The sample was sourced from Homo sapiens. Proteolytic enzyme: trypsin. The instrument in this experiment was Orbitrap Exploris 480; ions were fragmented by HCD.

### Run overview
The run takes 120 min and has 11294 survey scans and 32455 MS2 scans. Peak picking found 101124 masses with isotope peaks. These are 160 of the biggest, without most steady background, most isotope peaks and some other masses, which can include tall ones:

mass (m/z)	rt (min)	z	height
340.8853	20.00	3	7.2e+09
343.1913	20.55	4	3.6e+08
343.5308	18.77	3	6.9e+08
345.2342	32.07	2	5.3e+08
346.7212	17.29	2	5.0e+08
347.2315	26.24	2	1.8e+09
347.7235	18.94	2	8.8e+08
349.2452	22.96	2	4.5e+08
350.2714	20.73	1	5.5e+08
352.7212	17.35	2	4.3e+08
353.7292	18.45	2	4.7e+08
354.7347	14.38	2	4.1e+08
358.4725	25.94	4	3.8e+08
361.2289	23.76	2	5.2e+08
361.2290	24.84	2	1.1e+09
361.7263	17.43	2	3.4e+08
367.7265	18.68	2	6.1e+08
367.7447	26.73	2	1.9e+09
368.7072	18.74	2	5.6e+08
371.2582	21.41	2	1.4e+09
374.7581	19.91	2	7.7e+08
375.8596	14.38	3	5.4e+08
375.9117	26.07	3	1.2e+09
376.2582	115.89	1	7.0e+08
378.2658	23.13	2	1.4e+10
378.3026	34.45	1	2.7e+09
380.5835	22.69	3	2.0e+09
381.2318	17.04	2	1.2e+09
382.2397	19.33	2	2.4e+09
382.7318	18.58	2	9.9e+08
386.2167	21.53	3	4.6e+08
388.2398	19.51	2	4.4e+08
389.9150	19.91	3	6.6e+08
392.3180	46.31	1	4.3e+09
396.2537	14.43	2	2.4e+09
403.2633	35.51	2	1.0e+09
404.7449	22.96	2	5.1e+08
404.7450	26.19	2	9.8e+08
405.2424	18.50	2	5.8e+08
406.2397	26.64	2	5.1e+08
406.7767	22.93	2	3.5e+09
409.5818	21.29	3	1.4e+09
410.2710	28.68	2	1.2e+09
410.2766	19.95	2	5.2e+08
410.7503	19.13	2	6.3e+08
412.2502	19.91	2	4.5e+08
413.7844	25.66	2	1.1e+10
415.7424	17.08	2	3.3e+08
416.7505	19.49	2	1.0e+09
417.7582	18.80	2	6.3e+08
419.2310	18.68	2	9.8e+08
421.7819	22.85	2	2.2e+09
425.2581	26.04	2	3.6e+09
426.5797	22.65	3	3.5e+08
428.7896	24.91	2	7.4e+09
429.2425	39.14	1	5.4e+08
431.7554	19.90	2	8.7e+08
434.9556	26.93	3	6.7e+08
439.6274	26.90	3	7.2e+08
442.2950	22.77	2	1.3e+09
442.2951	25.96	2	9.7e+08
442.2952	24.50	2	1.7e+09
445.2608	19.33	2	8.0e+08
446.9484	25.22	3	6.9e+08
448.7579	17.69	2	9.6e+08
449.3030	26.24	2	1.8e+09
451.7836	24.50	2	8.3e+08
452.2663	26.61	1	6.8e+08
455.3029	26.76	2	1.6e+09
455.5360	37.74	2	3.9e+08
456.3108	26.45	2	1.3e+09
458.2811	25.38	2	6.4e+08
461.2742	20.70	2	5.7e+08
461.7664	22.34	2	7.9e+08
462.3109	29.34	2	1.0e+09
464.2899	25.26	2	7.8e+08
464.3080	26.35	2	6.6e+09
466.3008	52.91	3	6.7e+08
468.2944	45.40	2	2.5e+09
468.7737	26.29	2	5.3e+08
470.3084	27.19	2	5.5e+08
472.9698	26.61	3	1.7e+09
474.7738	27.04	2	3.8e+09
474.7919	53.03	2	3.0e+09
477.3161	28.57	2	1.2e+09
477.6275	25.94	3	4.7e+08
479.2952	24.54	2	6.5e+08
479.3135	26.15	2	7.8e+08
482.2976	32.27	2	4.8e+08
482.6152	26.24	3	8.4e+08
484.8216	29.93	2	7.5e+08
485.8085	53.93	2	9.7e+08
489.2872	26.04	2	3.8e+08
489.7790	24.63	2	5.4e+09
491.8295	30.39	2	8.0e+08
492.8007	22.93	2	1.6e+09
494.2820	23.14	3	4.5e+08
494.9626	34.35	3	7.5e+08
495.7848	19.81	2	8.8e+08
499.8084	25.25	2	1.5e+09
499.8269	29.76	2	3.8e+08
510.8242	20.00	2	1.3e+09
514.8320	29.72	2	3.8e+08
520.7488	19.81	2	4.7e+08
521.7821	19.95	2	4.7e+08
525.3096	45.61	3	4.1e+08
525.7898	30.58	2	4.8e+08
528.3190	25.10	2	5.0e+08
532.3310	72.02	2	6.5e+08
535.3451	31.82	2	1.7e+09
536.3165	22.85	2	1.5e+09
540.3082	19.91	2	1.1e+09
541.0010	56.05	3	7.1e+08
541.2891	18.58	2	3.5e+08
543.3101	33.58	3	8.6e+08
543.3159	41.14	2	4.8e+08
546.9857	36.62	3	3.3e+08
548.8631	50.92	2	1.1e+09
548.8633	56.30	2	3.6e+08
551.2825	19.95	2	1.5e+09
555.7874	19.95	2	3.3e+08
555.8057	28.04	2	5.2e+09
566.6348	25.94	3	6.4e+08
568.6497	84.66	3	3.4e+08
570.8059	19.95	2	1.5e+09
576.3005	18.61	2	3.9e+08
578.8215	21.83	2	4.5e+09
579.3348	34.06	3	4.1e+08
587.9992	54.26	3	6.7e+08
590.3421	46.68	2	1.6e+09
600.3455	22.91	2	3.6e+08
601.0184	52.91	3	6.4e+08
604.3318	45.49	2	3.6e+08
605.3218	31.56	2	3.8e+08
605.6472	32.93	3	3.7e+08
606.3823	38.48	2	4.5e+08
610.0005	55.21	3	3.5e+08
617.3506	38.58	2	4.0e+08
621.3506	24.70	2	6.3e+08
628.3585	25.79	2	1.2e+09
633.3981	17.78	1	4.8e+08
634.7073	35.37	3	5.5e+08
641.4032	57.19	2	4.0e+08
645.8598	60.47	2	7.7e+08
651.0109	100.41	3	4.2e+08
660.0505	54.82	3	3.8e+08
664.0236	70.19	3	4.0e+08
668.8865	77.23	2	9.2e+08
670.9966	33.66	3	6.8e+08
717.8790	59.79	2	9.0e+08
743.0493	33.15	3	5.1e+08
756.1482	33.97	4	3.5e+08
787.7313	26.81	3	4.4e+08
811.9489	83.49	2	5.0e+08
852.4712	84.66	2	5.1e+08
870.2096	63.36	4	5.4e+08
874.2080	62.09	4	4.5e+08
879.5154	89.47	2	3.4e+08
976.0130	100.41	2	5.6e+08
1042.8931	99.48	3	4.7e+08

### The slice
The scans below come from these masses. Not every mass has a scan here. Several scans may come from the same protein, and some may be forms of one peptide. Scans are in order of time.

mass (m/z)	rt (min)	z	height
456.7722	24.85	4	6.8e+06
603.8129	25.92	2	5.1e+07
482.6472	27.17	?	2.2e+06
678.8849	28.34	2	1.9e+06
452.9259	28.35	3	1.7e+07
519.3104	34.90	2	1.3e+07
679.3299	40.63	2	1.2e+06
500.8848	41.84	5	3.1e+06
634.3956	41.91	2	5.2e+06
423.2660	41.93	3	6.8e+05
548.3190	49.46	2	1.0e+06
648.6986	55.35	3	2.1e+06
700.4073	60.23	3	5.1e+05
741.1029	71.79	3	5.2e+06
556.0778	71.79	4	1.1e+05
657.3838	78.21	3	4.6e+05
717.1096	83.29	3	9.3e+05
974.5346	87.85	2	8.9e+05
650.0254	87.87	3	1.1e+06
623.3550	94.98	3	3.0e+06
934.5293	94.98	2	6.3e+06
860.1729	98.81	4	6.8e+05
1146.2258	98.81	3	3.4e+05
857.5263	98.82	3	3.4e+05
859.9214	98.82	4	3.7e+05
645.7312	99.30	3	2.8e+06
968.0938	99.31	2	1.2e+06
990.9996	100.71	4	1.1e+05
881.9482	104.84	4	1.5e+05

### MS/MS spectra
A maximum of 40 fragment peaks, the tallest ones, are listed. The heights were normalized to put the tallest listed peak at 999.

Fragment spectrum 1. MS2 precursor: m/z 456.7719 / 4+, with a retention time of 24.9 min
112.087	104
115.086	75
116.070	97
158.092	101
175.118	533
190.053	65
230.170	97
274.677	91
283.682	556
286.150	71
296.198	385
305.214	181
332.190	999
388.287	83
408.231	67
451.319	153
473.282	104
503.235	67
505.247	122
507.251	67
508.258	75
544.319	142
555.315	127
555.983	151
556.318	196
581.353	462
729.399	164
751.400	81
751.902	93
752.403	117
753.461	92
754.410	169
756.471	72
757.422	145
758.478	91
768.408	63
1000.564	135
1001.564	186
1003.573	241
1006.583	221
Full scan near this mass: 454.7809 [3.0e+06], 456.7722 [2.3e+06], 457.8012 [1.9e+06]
Peptide call: [+304.2071]-SRDK[+304.2071]GQAGLQR (firm)
Identified fragments: R-NH3 immonium (112.087); y1-NH3 (158.092); y1 (175.118); b2^2 (274.677); y2-NH3 (286.150); whole tag (305.214); b3^2 (332.190); y4 (473.282); y5 (544.319); y8^2 (581.353); y7 (729.399)

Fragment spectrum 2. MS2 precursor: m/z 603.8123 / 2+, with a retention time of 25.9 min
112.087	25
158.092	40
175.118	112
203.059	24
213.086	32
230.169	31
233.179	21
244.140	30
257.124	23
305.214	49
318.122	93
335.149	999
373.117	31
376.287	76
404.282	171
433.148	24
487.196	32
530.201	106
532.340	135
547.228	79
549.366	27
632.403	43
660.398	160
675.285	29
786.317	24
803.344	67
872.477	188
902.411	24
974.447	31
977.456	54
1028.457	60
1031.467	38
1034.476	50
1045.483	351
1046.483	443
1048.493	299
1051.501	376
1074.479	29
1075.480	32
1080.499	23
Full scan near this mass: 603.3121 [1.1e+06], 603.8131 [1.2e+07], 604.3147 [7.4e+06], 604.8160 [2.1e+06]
Peptide call: [+304.2071]-VQQPDC[+57.0215]R (firm)
Identified fragments: R-NH3 immonium (112.087); y1-NH3 (158.092); y1 (175.118); internal PD (213.086); internal QQ (257.124); whole tag (305.214); y2-NH3 (318.122); y2 (335.149); internal PDC[+57.0215] (373.117); a1 (376.287); b1 (404.282); y3-NH3 (433.148); y4-NH3 (530.201); b2 (532.340); y4 (547.228); a3 (632.403); b3 (660.398); y5 (675.285); y6-NH3 (786.317); y6 (803.344); b5 (872.477)

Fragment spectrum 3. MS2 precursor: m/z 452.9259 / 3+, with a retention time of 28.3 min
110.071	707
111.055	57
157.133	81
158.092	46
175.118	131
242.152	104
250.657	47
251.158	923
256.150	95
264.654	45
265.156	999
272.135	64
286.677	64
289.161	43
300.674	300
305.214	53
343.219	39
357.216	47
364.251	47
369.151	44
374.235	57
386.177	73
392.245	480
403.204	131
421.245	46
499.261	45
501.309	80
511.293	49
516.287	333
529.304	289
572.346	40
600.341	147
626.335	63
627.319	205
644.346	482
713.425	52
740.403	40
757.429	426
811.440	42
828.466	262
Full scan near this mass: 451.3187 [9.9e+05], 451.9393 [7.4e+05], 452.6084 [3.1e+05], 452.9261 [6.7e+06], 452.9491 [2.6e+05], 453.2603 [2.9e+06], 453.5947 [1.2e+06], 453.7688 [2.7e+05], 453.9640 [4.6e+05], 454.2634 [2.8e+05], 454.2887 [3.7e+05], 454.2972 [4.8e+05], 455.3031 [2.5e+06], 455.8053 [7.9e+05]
Peptide call: [+304.2071]-SHALQLNNR (firm)
Identified fragments: H immonium (110.071); y1-NH3 (158.092); y1 (175.118); b2-H2O^2 (256.150); b2^2 (265.156); y2-NH3 (272.135); y2 (289.161); b3^2 (300.674); whole tag (305.214); b4^2 (357.216); a1 (364.251); y3-NH3 (386.177); b1 (392.245); y3 (403.204); b5^2 (421.245); y4-NH3 (499.261); a2 (501.309); b2-H2O (511.293); y4 (516.287); b2 (529.304); a3 (572.346); b3 (600.341); y5-NH3 (627.319); y5 (644.346); b4 (713.425); y6-NH3 (740.403); y6 (757.429); y7-NH3 (811.440); y7 (828.466)

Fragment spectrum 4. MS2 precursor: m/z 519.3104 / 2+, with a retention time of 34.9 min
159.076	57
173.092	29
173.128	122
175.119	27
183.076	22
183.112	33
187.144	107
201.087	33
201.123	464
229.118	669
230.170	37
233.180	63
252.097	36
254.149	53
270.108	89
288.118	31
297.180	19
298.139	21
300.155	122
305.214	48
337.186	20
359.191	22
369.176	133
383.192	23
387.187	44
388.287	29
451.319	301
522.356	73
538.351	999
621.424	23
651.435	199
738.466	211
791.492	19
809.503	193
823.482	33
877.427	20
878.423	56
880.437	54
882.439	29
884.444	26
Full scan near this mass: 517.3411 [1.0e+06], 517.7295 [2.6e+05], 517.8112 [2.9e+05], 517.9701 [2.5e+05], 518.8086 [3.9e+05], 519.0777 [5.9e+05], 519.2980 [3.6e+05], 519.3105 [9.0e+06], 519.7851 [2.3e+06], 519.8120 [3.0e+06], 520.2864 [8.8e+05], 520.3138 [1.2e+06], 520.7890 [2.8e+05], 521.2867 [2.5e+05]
Peptide call: VEASISK[+304.2071] (firm)
Identified fragments: internal AS (159.076); internal EA-CO (173.092); internal EA-H2O (183.076); internal EA (201.087); a2 (201.123); b2 (229.118); internal EAS-H2O (270.108); internal EAS (288.118); b3 (300.155); whole tag (305.214); a4 (359.191); b4-H2O (369.176); b4 (387.187); y1 (451.319); y2 (538.351); y3 (651.435); y4 (738.466); y5-H2O (791.492); y5 (809.503)

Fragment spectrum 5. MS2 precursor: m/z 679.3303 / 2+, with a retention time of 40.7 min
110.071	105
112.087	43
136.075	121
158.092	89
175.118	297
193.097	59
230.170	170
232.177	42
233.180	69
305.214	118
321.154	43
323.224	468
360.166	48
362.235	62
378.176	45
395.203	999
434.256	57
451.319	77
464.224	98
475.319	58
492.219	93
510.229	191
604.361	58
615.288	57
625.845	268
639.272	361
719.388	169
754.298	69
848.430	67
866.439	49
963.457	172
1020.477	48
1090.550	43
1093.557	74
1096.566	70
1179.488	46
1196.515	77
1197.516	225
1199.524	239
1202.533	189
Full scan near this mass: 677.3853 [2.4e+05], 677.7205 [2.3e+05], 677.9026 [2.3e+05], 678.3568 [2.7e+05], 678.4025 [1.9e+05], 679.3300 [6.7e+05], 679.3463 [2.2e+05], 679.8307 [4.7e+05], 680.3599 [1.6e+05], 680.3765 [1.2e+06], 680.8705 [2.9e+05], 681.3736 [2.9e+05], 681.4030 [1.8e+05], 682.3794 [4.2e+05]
Peptide call: [+304.2071]-GLQ[+0.9840]DEDGYR (firm)
Identified fragments: R-NH3 immonium (112.087); Y immonium (136.075); y1-NH3 (158.092); y1 (175.118); whole tag (305.214); y2-NH3 (321.154); b1 (362.235); y3-NH3 (378.176); y3 (395.203); b2 (475.319); y4-H2O (492.219); y4 (510.229); b3 (604.361); y5 (639.272); b4 (719.388); y6 (754.298); b5 (848.430); b6 (963.457); b7 (1020.477)

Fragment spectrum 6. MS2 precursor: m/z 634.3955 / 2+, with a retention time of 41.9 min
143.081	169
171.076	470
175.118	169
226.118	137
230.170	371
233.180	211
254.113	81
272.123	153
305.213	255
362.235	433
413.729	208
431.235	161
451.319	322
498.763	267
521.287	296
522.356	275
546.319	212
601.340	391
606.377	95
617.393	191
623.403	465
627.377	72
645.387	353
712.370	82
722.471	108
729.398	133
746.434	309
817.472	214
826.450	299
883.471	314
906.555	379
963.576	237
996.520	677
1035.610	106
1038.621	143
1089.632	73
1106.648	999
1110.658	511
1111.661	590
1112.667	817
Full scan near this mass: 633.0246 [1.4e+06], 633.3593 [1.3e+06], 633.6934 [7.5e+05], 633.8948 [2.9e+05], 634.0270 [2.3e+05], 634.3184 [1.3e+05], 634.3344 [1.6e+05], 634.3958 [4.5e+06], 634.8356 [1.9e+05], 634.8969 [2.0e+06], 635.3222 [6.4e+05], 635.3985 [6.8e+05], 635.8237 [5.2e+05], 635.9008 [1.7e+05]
Peptide call: [+304.2071]-GPSVTAK[+304.2071] (firm)
Identified fragments: whole tag (305.213); b1 (362.235); y1 (451.319); y2 (522.356); b3 (546.319); y3-NH3 (606.377); a4 (617.393); y3 (623.403); b4-H2O (627.377); b4 (645.387); y4 (722.471); b5 (746.434); b6 (817.472); y6 (906.555)

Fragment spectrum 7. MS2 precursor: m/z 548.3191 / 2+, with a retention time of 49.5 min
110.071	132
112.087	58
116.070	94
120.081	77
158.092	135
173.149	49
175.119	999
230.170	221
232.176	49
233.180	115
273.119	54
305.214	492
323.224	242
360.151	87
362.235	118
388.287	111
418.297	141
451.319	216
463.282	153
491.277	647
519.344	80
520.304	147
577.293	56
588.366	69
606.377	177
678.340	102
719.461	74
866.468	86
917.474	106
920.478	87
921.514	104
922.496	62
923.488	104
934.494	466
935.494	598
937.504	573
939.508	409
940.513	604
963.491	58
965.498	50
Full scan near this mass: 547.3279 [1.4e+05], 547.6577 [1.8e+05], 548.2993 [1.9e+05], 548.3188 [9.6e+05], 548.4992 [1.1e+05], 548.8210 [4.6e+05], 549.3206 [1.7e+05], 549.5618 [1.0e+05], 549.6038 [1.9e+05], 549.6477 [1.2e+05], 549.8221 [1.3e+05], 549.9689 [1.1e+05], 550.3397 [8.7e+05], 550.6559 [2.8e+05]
Peptide call: [+304.2071]-LTSLSDR (firm)
Identified fragments: R-NH3 immonium (112.087); y1-NH3 (158.092); y1 (175.119); y2-NH3 (273.119); whole tag (305.214); y3-NH3 (360.151); b1 (418.297); b2 (519.344); y5 (577.293); b3-H2O (588.366); b3 (606.377); y6 (678.340); b4 (719.461); b6 (921.514)

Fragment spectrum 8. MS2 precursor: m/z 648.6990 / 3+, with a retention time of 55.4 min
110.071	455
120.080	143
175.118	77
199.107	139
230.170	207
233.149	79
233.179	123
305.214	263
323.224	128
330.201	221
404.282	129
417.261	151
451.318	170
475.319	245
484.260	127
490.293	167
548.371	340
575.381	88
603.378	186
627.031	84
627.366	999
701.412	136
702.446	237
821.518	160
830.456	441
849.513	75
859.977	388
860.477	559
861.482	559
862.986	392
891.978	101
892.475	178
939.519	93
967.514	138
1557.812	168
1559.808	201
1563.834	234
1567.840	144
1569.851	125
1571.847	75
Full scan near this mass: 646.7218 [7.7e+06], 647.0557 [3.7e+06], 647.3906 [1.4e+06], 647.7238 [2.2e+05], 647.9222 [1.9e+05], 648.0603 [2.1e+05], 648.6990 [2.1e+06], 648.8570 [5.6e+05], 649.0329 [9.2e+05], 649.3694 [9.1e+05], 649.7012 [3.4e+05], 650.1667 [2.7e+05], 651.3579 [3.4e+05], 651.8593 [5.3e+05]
Peptide call: [+304.2071]-GQIVFM[+15.9949]N[+0.9840]REPK[+304.2071] (good)
Identified fragments: F immonium (120.080); whole tag (305.214); y3-H2O^2 (330.201); y4^2 (417.261); y1 (451.318); b2 (490.293); y2 (548.371); a3 (575.381); b3 (603.378); precursor-CH4SO^3 (627.366); b4 (702.446); a5 (821.518); b5 (849.513)

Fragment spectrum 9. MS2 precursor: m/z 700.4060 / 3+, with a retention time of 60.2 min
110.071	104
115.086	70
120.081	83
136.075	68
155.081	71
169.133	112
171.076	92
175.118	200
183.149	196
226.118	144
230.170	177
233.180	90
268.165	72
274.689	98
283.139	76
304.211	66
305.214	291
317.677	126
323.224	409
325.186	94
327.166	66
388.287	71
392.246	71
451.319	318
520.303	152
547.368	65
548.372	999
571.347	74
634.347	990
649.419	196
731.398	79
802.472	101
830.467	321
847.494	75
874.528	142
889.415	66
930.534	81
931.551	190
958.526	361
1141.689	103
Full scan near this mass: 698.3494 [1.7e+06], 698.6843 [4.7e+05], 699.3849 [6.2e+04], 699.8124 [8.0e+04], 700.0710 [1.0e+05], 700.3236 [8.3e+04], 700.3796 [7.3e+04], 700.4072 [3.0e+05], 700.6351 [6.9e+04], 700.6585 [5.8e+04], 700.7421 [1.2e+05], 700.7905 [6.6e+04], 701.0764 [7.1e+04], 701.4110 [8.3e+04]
Peptide call: [+304.2071]-SQNPVQPIGPQTPK[+304.2071] (firm)
Identified fragments: internal GP (155.081); internal QP (226.118); internal PIG (268.165); y2^2 (274.689); internal GPQ (283.139); whole tag (305.214); internal PVQ (325.186); internal PQT (327.166); b1 (392.246); y1 (451.319); b2 (520.303); y2 (548.372); y8^2 (571.347); b3 (634.347); y3 (649.419); b4 (731.398); a5 (802.472); b5 (830.467); y5 (874.528); a6 (930.534); y6 (931.551); b6 (958.526); y8 (1141.689)

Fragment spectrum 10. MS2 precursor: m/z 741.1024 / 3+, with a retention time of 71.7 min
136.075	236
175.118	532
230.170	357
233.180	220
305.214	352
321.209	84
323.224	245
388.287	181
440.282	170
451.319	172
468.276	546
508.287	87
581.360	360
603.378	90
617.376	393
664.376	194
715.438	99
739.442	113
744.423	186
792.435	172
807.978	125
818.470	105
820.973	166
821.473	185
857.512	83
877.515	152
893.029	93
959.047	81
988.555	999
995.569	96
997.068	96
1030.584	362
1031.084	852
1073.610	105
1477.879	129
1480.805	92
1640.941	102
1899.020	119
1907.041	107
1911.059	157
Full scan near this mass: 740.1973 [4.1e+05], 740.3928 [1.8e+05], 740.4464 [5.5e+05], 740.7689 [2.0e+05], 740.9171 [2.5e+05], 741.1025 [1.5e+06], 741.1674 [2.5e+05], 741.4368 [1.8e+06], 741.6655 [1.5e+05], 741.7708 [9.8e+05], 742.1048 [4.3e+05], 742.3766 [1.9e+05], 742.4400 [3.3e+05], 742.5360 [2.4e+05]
Peptide call: [+304.2071]-YIYGK[+304.2071]PVQGVAYVR (firm)
Identified fragments: Y immonium (136.075); y1 (175.118); whole tag (305.214); a1 (440.282); b1 (468.276); y4 (508.287); b2 (581.360); b5^2 (617.376); y6 (664.376); b7^2 (715.438); y11^2 (739.442); b3 (744.423); y7 (792.435); b9^2 (807.978); y12^2 (820.973); y12^2 iso1 (821.473); b10^2 (857.512); y13^2 (877.515); b11^2 (893.029); y9 (988.555); y11 (1477.879); y12 (1640.941)

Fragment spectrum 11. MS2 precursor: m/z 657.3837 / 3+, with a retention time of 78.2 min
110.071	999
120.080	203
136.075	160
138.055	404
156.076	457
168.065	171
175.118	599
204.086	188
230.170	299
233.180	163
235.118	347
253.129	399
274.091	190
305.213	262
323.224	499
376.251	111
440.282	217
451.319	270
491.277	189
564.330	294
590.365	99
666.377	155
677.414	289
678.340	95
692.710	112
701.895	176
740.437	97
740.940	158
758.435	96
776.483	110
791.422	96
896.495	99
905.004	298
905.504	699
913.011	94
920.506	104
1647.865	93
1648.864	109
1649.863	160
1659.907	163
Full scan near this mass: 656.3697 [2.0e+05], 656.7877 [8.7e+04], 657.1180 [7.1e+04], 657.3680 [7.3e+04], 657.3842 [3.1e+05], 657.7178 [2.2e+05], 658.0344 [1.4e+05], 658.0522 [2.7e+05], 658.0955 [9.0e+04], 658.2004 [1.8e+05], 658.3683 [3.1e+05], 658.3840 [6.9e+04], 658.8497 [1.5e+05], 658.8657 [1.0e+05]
Peptide call: [+304.2071]-ADLE[+14.0157]K[+304.2071]LTSLSDR (tentative)
Identified fragments: y1 (175.118); whole tag (305.213); b1 (376.251); b2 (491.277); b5^2 (590.365); y6 (678.340); y10^2 (740.437); b8^2 (740.940); y7 (791.422)

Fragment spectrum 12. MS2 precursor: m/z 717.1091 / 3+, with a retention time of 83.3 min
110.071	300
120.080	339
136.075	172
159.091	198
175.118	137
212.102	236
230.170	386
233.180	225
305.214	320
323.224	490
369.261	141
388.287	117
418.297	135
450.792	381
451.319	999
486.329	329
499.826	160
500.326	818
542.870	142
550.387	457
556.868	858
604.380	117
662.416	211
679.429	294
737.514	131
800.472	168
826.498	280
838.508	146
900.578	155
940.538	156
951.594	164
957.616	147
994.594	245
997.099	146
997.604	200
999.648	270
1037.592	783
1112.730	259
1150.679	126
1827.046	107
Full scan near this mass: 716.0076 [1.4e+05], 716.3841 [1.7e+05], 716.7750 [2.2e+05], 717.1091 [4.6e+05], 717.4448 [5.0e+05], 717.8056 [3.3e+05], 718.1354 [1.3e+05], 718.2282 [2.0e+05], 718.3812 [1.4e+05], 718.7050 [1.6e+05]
Peptide call: [+304.2071]-K[+304.2071]YVLPNFEVK[+304.2071] (firm)
Identified fragments: F immonium (120.080); Y immonium (136.075); internal PN (212.102); whole tag (305.214); b1^2 (369.261); b2^2 (450.792); y1 (451.319); b3^2 (500.326); y2 (550.387); b4^2 (556.868); b6^2 (662.416); y3 (679.429); b1 (737.514); b8^2 (800.472); y4 (826.498); b2 (900.578); y5 (940.538); b3 (999.648); y6 (1037.592); b4 (1112.730); y7 (1150.679)

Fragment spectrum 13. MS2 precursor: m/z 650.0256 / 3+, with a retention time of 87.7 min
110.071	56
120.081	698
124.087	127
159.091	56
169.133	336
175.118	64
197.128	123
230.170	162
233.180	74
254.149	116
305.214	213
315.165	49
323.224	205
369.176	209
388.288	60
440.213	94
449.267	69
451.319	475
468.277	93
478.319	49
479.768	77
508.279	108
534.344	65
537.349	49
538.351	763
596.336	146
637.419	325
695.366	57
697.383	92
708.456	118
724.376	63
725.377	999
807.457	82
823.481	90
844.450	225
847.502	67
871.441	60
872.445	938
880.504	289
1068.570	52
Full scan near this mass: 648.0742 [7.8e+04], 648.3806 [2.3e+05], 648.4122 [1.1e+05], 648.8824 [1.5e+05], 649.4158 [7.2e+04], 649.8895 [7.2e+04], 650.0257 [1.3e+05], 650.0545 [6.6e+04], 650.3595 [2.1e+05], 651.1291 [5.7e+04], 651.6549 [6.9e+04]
Peptide call: [+304.2071]-GSFEFPVGDAVSK[+304.2071] (firm)
Identified fragments: F immonium (120.081); internal PV-CO (169.133); internal PV (197.128); internal PVG (254.149); whole tag (305.214); internal PVGD (369.176); internal PVGDA (440.213); b2 (449.267); y1 (451.319); y2 (538.351); b3 (596.336); y3 (637.419); a4 (697.383); y4 (708.456); b4 (725.377); y5 (823.481); a5 (844.450); b5 (872.445); y6 (880.504); b7 (1068.570)

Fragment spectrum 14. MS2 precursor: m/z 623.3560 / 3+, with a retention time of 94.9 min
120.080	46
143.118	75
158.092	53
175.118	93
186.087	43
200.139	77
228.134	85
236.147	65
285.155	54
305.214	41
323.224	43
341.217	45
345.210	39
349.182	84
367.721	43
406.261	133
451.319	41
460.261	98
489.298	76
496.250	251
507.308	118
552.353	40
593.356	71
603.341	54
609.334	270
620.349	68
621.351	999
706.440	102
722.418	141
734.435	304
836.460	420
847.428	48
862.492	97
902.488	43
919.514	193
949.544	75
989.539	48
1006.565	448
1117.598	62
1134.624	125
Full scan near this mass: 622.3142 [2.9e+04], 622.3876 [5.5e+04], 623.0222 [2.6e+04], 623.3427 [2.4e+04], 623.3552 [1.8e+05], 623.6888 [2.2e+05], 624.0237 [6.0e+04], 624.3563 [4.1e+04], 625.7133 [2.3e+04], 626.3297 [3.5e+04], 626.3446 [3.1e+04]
Peptide call: [+304.2071]-TTNIQGINLLFSSR (firm)
Identified fragments: F immonium (120.080); y1-NH3 (158.092); y1 (175.118); internal QG (186.087); internal NI-CO (200.139); internal NI (228.134); internal GIN (285.155); whole tag (305.214); internal INL (341.217); y3 (349.182); b1 (406.261); b2-H2O (489.298); y4 (496.250); b2 (507.308); a3 (593.356); b3-H2O (603.341); y5 (609.334); b3 (621.351); a4 (706.440); y6 (722.418); b4 (734.435); y7 (836.460); b5 (862.492); b6-NH3 (902.488); b6 (919.514); y8 (949.544); y9-NH3 (989.539); y9 (1006.565); y10-NH3 (1117.598); y10 (1134.624)

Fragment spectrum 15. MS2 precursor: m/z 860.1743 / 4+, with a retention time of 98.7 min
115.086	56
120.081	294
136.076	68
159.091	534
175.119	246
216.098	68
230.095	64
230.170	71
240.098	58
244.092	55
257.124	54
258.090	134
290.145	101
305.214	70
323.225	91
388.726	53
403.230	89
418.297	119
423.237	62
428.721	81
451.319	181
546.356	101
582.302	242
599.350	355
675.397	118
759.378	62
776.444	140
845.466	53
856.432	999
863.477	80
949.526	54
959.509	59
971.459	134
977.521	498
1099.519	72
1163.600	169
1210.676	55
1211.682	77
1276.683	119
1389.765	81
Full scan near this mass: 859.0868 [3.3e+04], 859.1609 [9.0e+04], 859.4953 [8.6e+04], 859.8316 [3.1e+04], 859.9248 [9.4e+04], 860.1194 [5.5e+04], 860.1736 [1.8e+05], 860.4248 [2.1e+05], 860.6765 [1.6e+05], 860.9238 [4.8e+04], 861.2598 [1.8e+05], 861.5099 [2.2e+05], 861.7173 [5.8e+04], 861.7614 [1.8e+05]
Peptide call: [+304.2071]-LQETSNWLLSQQQADGSFQDPC[+57.0215]PVLDR at M+1 (firm)
Identified fragments: F immonium (120.081); W immonium (159.091); y1 (175.119); internal SQ (216.098); internal PC[+57.0215]-CO (230.095); internal QD (244.092); internal QQ (257.124); internal PC[+57.0215] (258.090); y2 (290.145); whole tag (305.214); y3 (403.230); b1 (418.297); y7^2 (428.721); b2 (546.356); y5 (599.350); b3 (675.397); y6 (759.378); b4 (776.444); b5-H2O (845.466); y7 (856.432); b5 (863.477); a6 (949.526); b6-H2O (959.509); y8 (971.459); b6 (977.521); y9 (1099.519); b7 (1163.600); b8 (1276.683); b9 (1389.765)

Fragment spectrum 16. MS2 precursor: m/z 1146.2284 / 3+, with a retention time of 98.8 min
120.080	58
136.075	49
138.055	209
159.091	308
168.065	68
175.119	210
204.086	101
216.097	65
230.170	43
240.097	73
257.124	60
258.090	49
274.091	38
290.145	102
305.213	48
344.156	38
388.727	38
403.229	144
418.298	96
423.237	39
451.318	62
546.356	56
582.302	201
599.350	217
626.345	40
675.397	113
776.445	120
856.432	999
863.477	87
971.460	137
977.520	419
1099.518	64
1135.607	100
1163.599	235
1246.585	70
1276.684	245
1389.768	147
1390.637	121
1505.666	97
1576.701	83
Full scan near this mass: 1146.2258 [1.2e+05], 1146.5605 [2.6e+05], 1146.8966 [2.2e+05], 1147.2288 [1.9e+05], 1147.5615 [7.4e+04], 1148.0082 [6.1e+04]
Peptide call: [+304.2071]-LQETSNWLLSQQQADGSFQDPC[+57.0215]PVLDR (firm)
Identified fragments: F immonium (120.080); W immonium (159.091); y1 (175.119); internal SQ (216.097); internal QQ (257.124); internal PC[+57.0215] (258.090); y2 (290.145); whole tag (305.213); internal SQQ (344.156); y3 (403.229); b1 (418.298); b2 (546.356); y5 (599.350); b3 (675.397); b4 (776.445); y7 (856.432); b5 (863.477); y8 (971.460); b6 (977.520); y9 (1099.518); a7 (1135.607); b7 (1163.599); y10 (1246.585); b8 (1276.684); b9 (1389.768); y12 (1390.637); y13 (1505.666); y14 (1576.701)

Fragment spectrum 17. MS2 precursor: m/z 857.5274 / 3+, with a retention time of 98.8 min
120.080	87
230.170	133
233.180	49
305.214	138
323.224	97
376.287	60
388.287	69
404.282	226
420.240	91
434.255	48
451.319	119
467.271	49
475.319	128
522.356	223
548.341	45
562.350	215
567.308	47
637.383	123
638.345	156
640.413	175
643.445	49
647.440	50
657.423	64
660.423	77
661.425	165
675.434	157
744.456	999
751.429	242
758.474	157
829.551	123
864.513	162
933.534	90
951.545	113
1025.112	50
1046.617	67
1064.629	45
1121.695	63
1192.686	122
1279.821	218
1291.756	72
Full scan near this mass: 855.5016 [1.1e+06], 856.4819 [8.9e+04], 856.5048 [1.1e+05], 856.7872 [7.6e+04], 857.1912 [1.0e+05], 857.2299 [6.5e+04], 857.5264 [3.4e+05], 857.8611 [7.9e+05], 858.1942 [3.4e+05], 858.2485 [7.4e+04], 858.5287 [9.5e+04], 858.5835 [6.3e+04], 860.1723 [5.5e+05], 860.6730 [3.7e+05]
Peptide call: [+304.2071]-DFALLSLQVPLK[+304.2071]DAK[+304.2071] (firm)
Identified fragments: F immonium (120.080); whole tag (305.214); b1 (420.240); y1 (451.319); y2 (522.356); b2 (567.308); y3 (637.383); b3 (638.345); y6^2 (640.413); internal PLK[+304.2071] (643.445); b4 (751.429); internal PLK[+304.2071]D (758.474); b5 (864.513); b6-H2O (933.534); b6 (951.545); b13^2 (1025.112); b7-H2O (1046.617); b7 (1064.629); b8 (1192.686); y6 (1279.821); b9 (1291.756)

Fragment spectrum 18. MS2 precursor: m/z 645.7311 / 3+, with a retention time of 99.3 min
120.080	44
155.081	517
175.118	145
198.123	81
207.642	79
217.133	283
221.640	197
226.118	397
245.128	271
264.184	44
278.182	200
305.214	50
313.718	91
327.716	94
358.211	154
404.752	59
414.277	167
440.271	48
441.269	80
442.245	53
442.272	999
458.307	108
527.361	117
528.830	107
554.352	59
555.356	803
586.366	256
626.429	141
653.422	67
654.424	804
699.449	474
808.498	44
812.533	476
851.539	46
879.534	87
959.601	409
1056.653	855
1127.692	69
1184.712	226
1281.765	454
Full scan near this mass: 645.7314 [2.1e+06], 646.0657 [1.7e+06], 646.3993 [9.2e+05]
Peptide call: [+304.2071]-HLVPGAPFLLQALVR (firm)
Identified fragments: F immonium (120.080); internal PG (155.081); y1 (175.118); internal PF-CO (217.133); b1^2 (221.640); internal PGA (226.118); internal PF (245.128); b2^2 (278.182); whole tag (305.214); b3^2 (327.716); internal PFL (358.211); b5^2 (404.752); a1 (414.277); b6^2 (440.271); b1 (442.272); y4 (458.307); a2 (527.361); y9^2 (528.830); b2 (555.356); y5 (586.366); a3 (626.429); b3 (654.424); y6 (699.449); b5 (808.498); y7 (812.533); a6 (851.539); b6 (879.534); y8 (959.601); y9 (1056.653); y10 (1127.692); y11 (1184.712); y12 (1281.765)

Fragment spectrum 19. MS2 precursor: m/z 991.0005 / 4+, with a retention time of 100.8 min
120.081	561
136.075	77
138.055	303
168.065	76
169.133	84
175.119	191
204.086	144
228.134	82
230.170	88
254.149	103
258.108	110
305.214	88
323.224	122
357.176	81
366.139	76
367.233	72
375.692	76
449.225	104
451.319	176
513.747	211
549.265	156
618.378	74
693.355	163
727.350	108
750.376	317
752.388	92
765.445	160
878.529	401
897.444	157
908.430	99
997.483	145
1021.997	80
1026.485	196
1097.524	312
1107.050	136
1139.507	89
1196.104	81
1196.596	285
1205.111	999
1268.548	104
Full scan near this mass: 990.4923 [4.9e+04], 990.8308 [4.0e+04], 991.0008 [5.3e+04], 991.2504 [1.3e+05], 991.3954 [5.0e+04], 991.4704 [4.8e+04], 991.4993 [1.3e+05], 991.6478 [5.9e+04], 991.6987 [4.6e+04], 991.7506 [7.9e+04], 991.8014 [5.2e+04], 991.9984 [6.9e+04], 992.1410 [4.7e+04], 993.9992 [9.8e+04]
Peptide call: [+304.2071]-EC[+57.0215]VGFEAVQEVPVGLVQPASATLYDYYNPERR (good)
Identified fragments: F immonium (120.081); Y immonium (136.075); y1 (175.119); internal VQ (228.134); internal PVG (254.149); internal QE (258.108); whole tag (305.214); internal VQE (357.176); internal PVGL (367.233); b3 (693.355); b4 (750.376); b5 (897.444); y15^2 (908.430); y7 (997.483); y17^2 (1021.997); b6 (1026.485); b7 (1097.524); y19^2 (1107.050); y21-H2O^2 (1196.104); b8 (1196.596); y21^2 (1205.111)

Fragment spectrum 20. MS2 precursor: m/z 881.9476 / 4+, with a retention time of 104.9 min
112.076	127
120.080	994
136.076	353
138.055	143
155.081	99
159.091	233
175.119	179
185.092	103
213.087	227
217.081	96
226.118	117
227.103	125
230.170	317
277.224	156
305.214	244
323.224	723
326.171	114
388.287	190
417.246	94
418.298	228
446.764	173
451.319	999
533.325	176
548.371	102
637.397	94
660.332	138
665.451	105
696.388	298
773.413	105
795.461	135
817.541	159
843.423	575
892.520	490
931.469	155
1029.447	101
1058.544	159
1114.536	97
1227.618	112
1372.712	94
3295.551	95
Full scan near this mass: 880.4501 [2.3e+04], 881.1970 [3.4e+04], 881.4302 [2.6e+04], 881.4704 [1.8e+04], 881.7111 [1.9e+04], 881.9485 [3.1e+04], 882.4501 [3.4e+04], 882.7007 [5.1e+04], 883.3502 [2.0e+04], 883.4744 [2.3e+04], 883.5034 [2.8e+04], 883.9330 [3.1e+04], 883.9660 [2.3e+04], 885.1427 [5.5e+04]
Peptide call: [+304.2071]-EVYM[+15.9949]PSSIFQDDFVIPDISEPGTWK[+304.2071] (good)
Identified fragments: F immonium (120.080); Y immonium (136.076); internal PG (155.081); W immonium (159.091); internal PS (185.092); internal PD (213.087); internal SE (217.081); internal EP (227.103); whole tag (305.214); internal IPD (326.171); y5^2 (446.764); y1 (451.319); b2 (533.325); y2 (637.397); internal PSSIFQ (660.332); b3 (696.388); y4 (795.461); b4 (843.423); y5 (892.520); b7 (1114.536); b8 (1227.618)

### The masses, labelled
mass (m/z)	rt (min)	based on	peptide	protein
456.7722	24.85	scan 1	[+304.2071]-SRDK[+304.2071]GQAGLQR	C4A (or a close relative)
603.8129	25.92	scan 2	[+304.2071]-VQQPDC[+57.0215]R	C4A (or a close relative)
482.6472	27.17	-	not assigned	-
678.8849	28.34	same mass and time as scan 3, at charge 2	[+304.2071]-SHALQLNNR	C4A (or a close relative)
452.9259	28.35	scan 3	[+304.2071]-SHALQLNNR	C4A (or a close relative)
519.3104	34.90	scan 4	VEASISK[+304.2071]	C4A (or a close relative)
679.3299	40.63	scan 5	[+304.2071]-GLQ[+0.9840]DEDGYR	C4A (or a close relative)
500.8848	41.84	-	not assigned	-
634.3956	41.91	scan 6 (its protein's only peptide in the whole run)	[+304.2071]-GPSVTAK[+304.2071]	PPIC (rests on one peptide)
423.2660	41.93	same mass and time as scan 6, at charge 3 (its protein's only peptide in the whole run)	[+304.2071]-GPSVTAK[+304.2071]	PPIC (rests on one peptide)
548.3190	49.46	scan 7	[+304.2071]-LTSLSDR	C4A (or a close relative)
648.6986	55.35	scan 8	[+304.2071]-GQIVFM[+15.9949]N[+0.9840]REPK[+304.2071]	C4A (or a close relative)
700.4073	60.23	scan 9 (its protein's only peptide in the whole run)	[+304.2071]-SQNPVQPIGPQTPK[+304.2071]	MMP1 (rests on one peptide)
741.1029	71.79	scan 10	[+304.2071]-YIYGK[+304.2071]PVQGVAYVR	C4A (or a close relative)
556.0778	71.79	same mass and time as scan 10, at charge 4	[+304.2071]-YIYGK[+304.2071]PVQGVAYVR	C4A (or a close relative)
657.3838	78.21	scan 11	[+304.2071]-ADLE[+14.0157]K[+304.2071]LTSLSDR (only a guess)	C4A (or a close relative), if the peptide is right
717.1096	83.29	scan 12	[+304.2071]-K[+304.2071]YVLPNFEVK[+304.2071]	C4A (or a close relative)
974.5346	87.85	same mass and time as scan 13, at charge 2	[+304.2071]-GSFEFPVGDAVSK[+304.2071]	C4A (or a close relative)
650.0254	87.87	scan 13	[+304.2071]-GSFEFPVGDAVSK[+304.2071]	C4A (or a close relative)
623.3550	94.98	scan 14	[+304.2071]-TTNIQGINLLFSSR	C4A (or a close relative)
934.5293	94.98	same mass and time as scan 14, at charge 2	[+304.2071]-TTNIQGINLLFSSR	C4A (or a close relative)
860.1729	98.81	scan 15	[+304.2071]-LQETSNWLLSQQQADGSFQDPC[+57.0215]PVLDR at M+1	C4A
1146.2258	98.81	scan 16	[+304.2071]-LQETSNWLLSQQQADGSFQDPC[+57.0215]PVLDR	C4A
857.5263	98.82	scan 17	[+304.2071]-DFALLSLQVPLK[+304.2071]DAK[+304.2071]	C4A (or a close relative)
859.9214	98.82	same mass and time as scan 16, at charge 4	[+304.2071]-LQETSNWLLSQQQADGSFQDPC[+57.0215]PVLDR	C4A
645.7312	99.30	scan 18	[+304.2071]-HLVPGAPFLLQALVR	C4A (or a close relative)
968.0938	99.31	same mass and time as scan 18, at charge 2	[+304.2071]-HLVPGAPFLLQALVR	C4A (or a close relative)
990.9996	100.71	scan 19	[+304.2071]-EC[+57.0215]VGFEAVQEVPVGLVQPASATLYDYYNPERR	C4A (or a close relative)
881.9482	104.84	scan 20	[+304.2071]-EVYM[+15.9949]PSSIFQDDFVIPDISEPGTWK[+304.2071]	C4A (or a close relative)

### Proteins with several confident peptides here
- Scans 1, 2, 3, 4, 5, 7, 8, 10, 12, 13, 14, 15, 16, 17, 18, 19 and 20: 16 peptides of Complement C4-A (C4A, P0C0L4). These scans cover residues 81-95, 124-137, 190-214, 235-244, 270-283, 377-391, 513-523, 723-729, 746-756, 917-929, 1100-1126, 1168-1174, 1341-1349, 1504-1510, 1534-1565 and 1605-1613 of its 1744 residues. 15 of the peptides could also come from a close relative. Scan 11 may belong here too.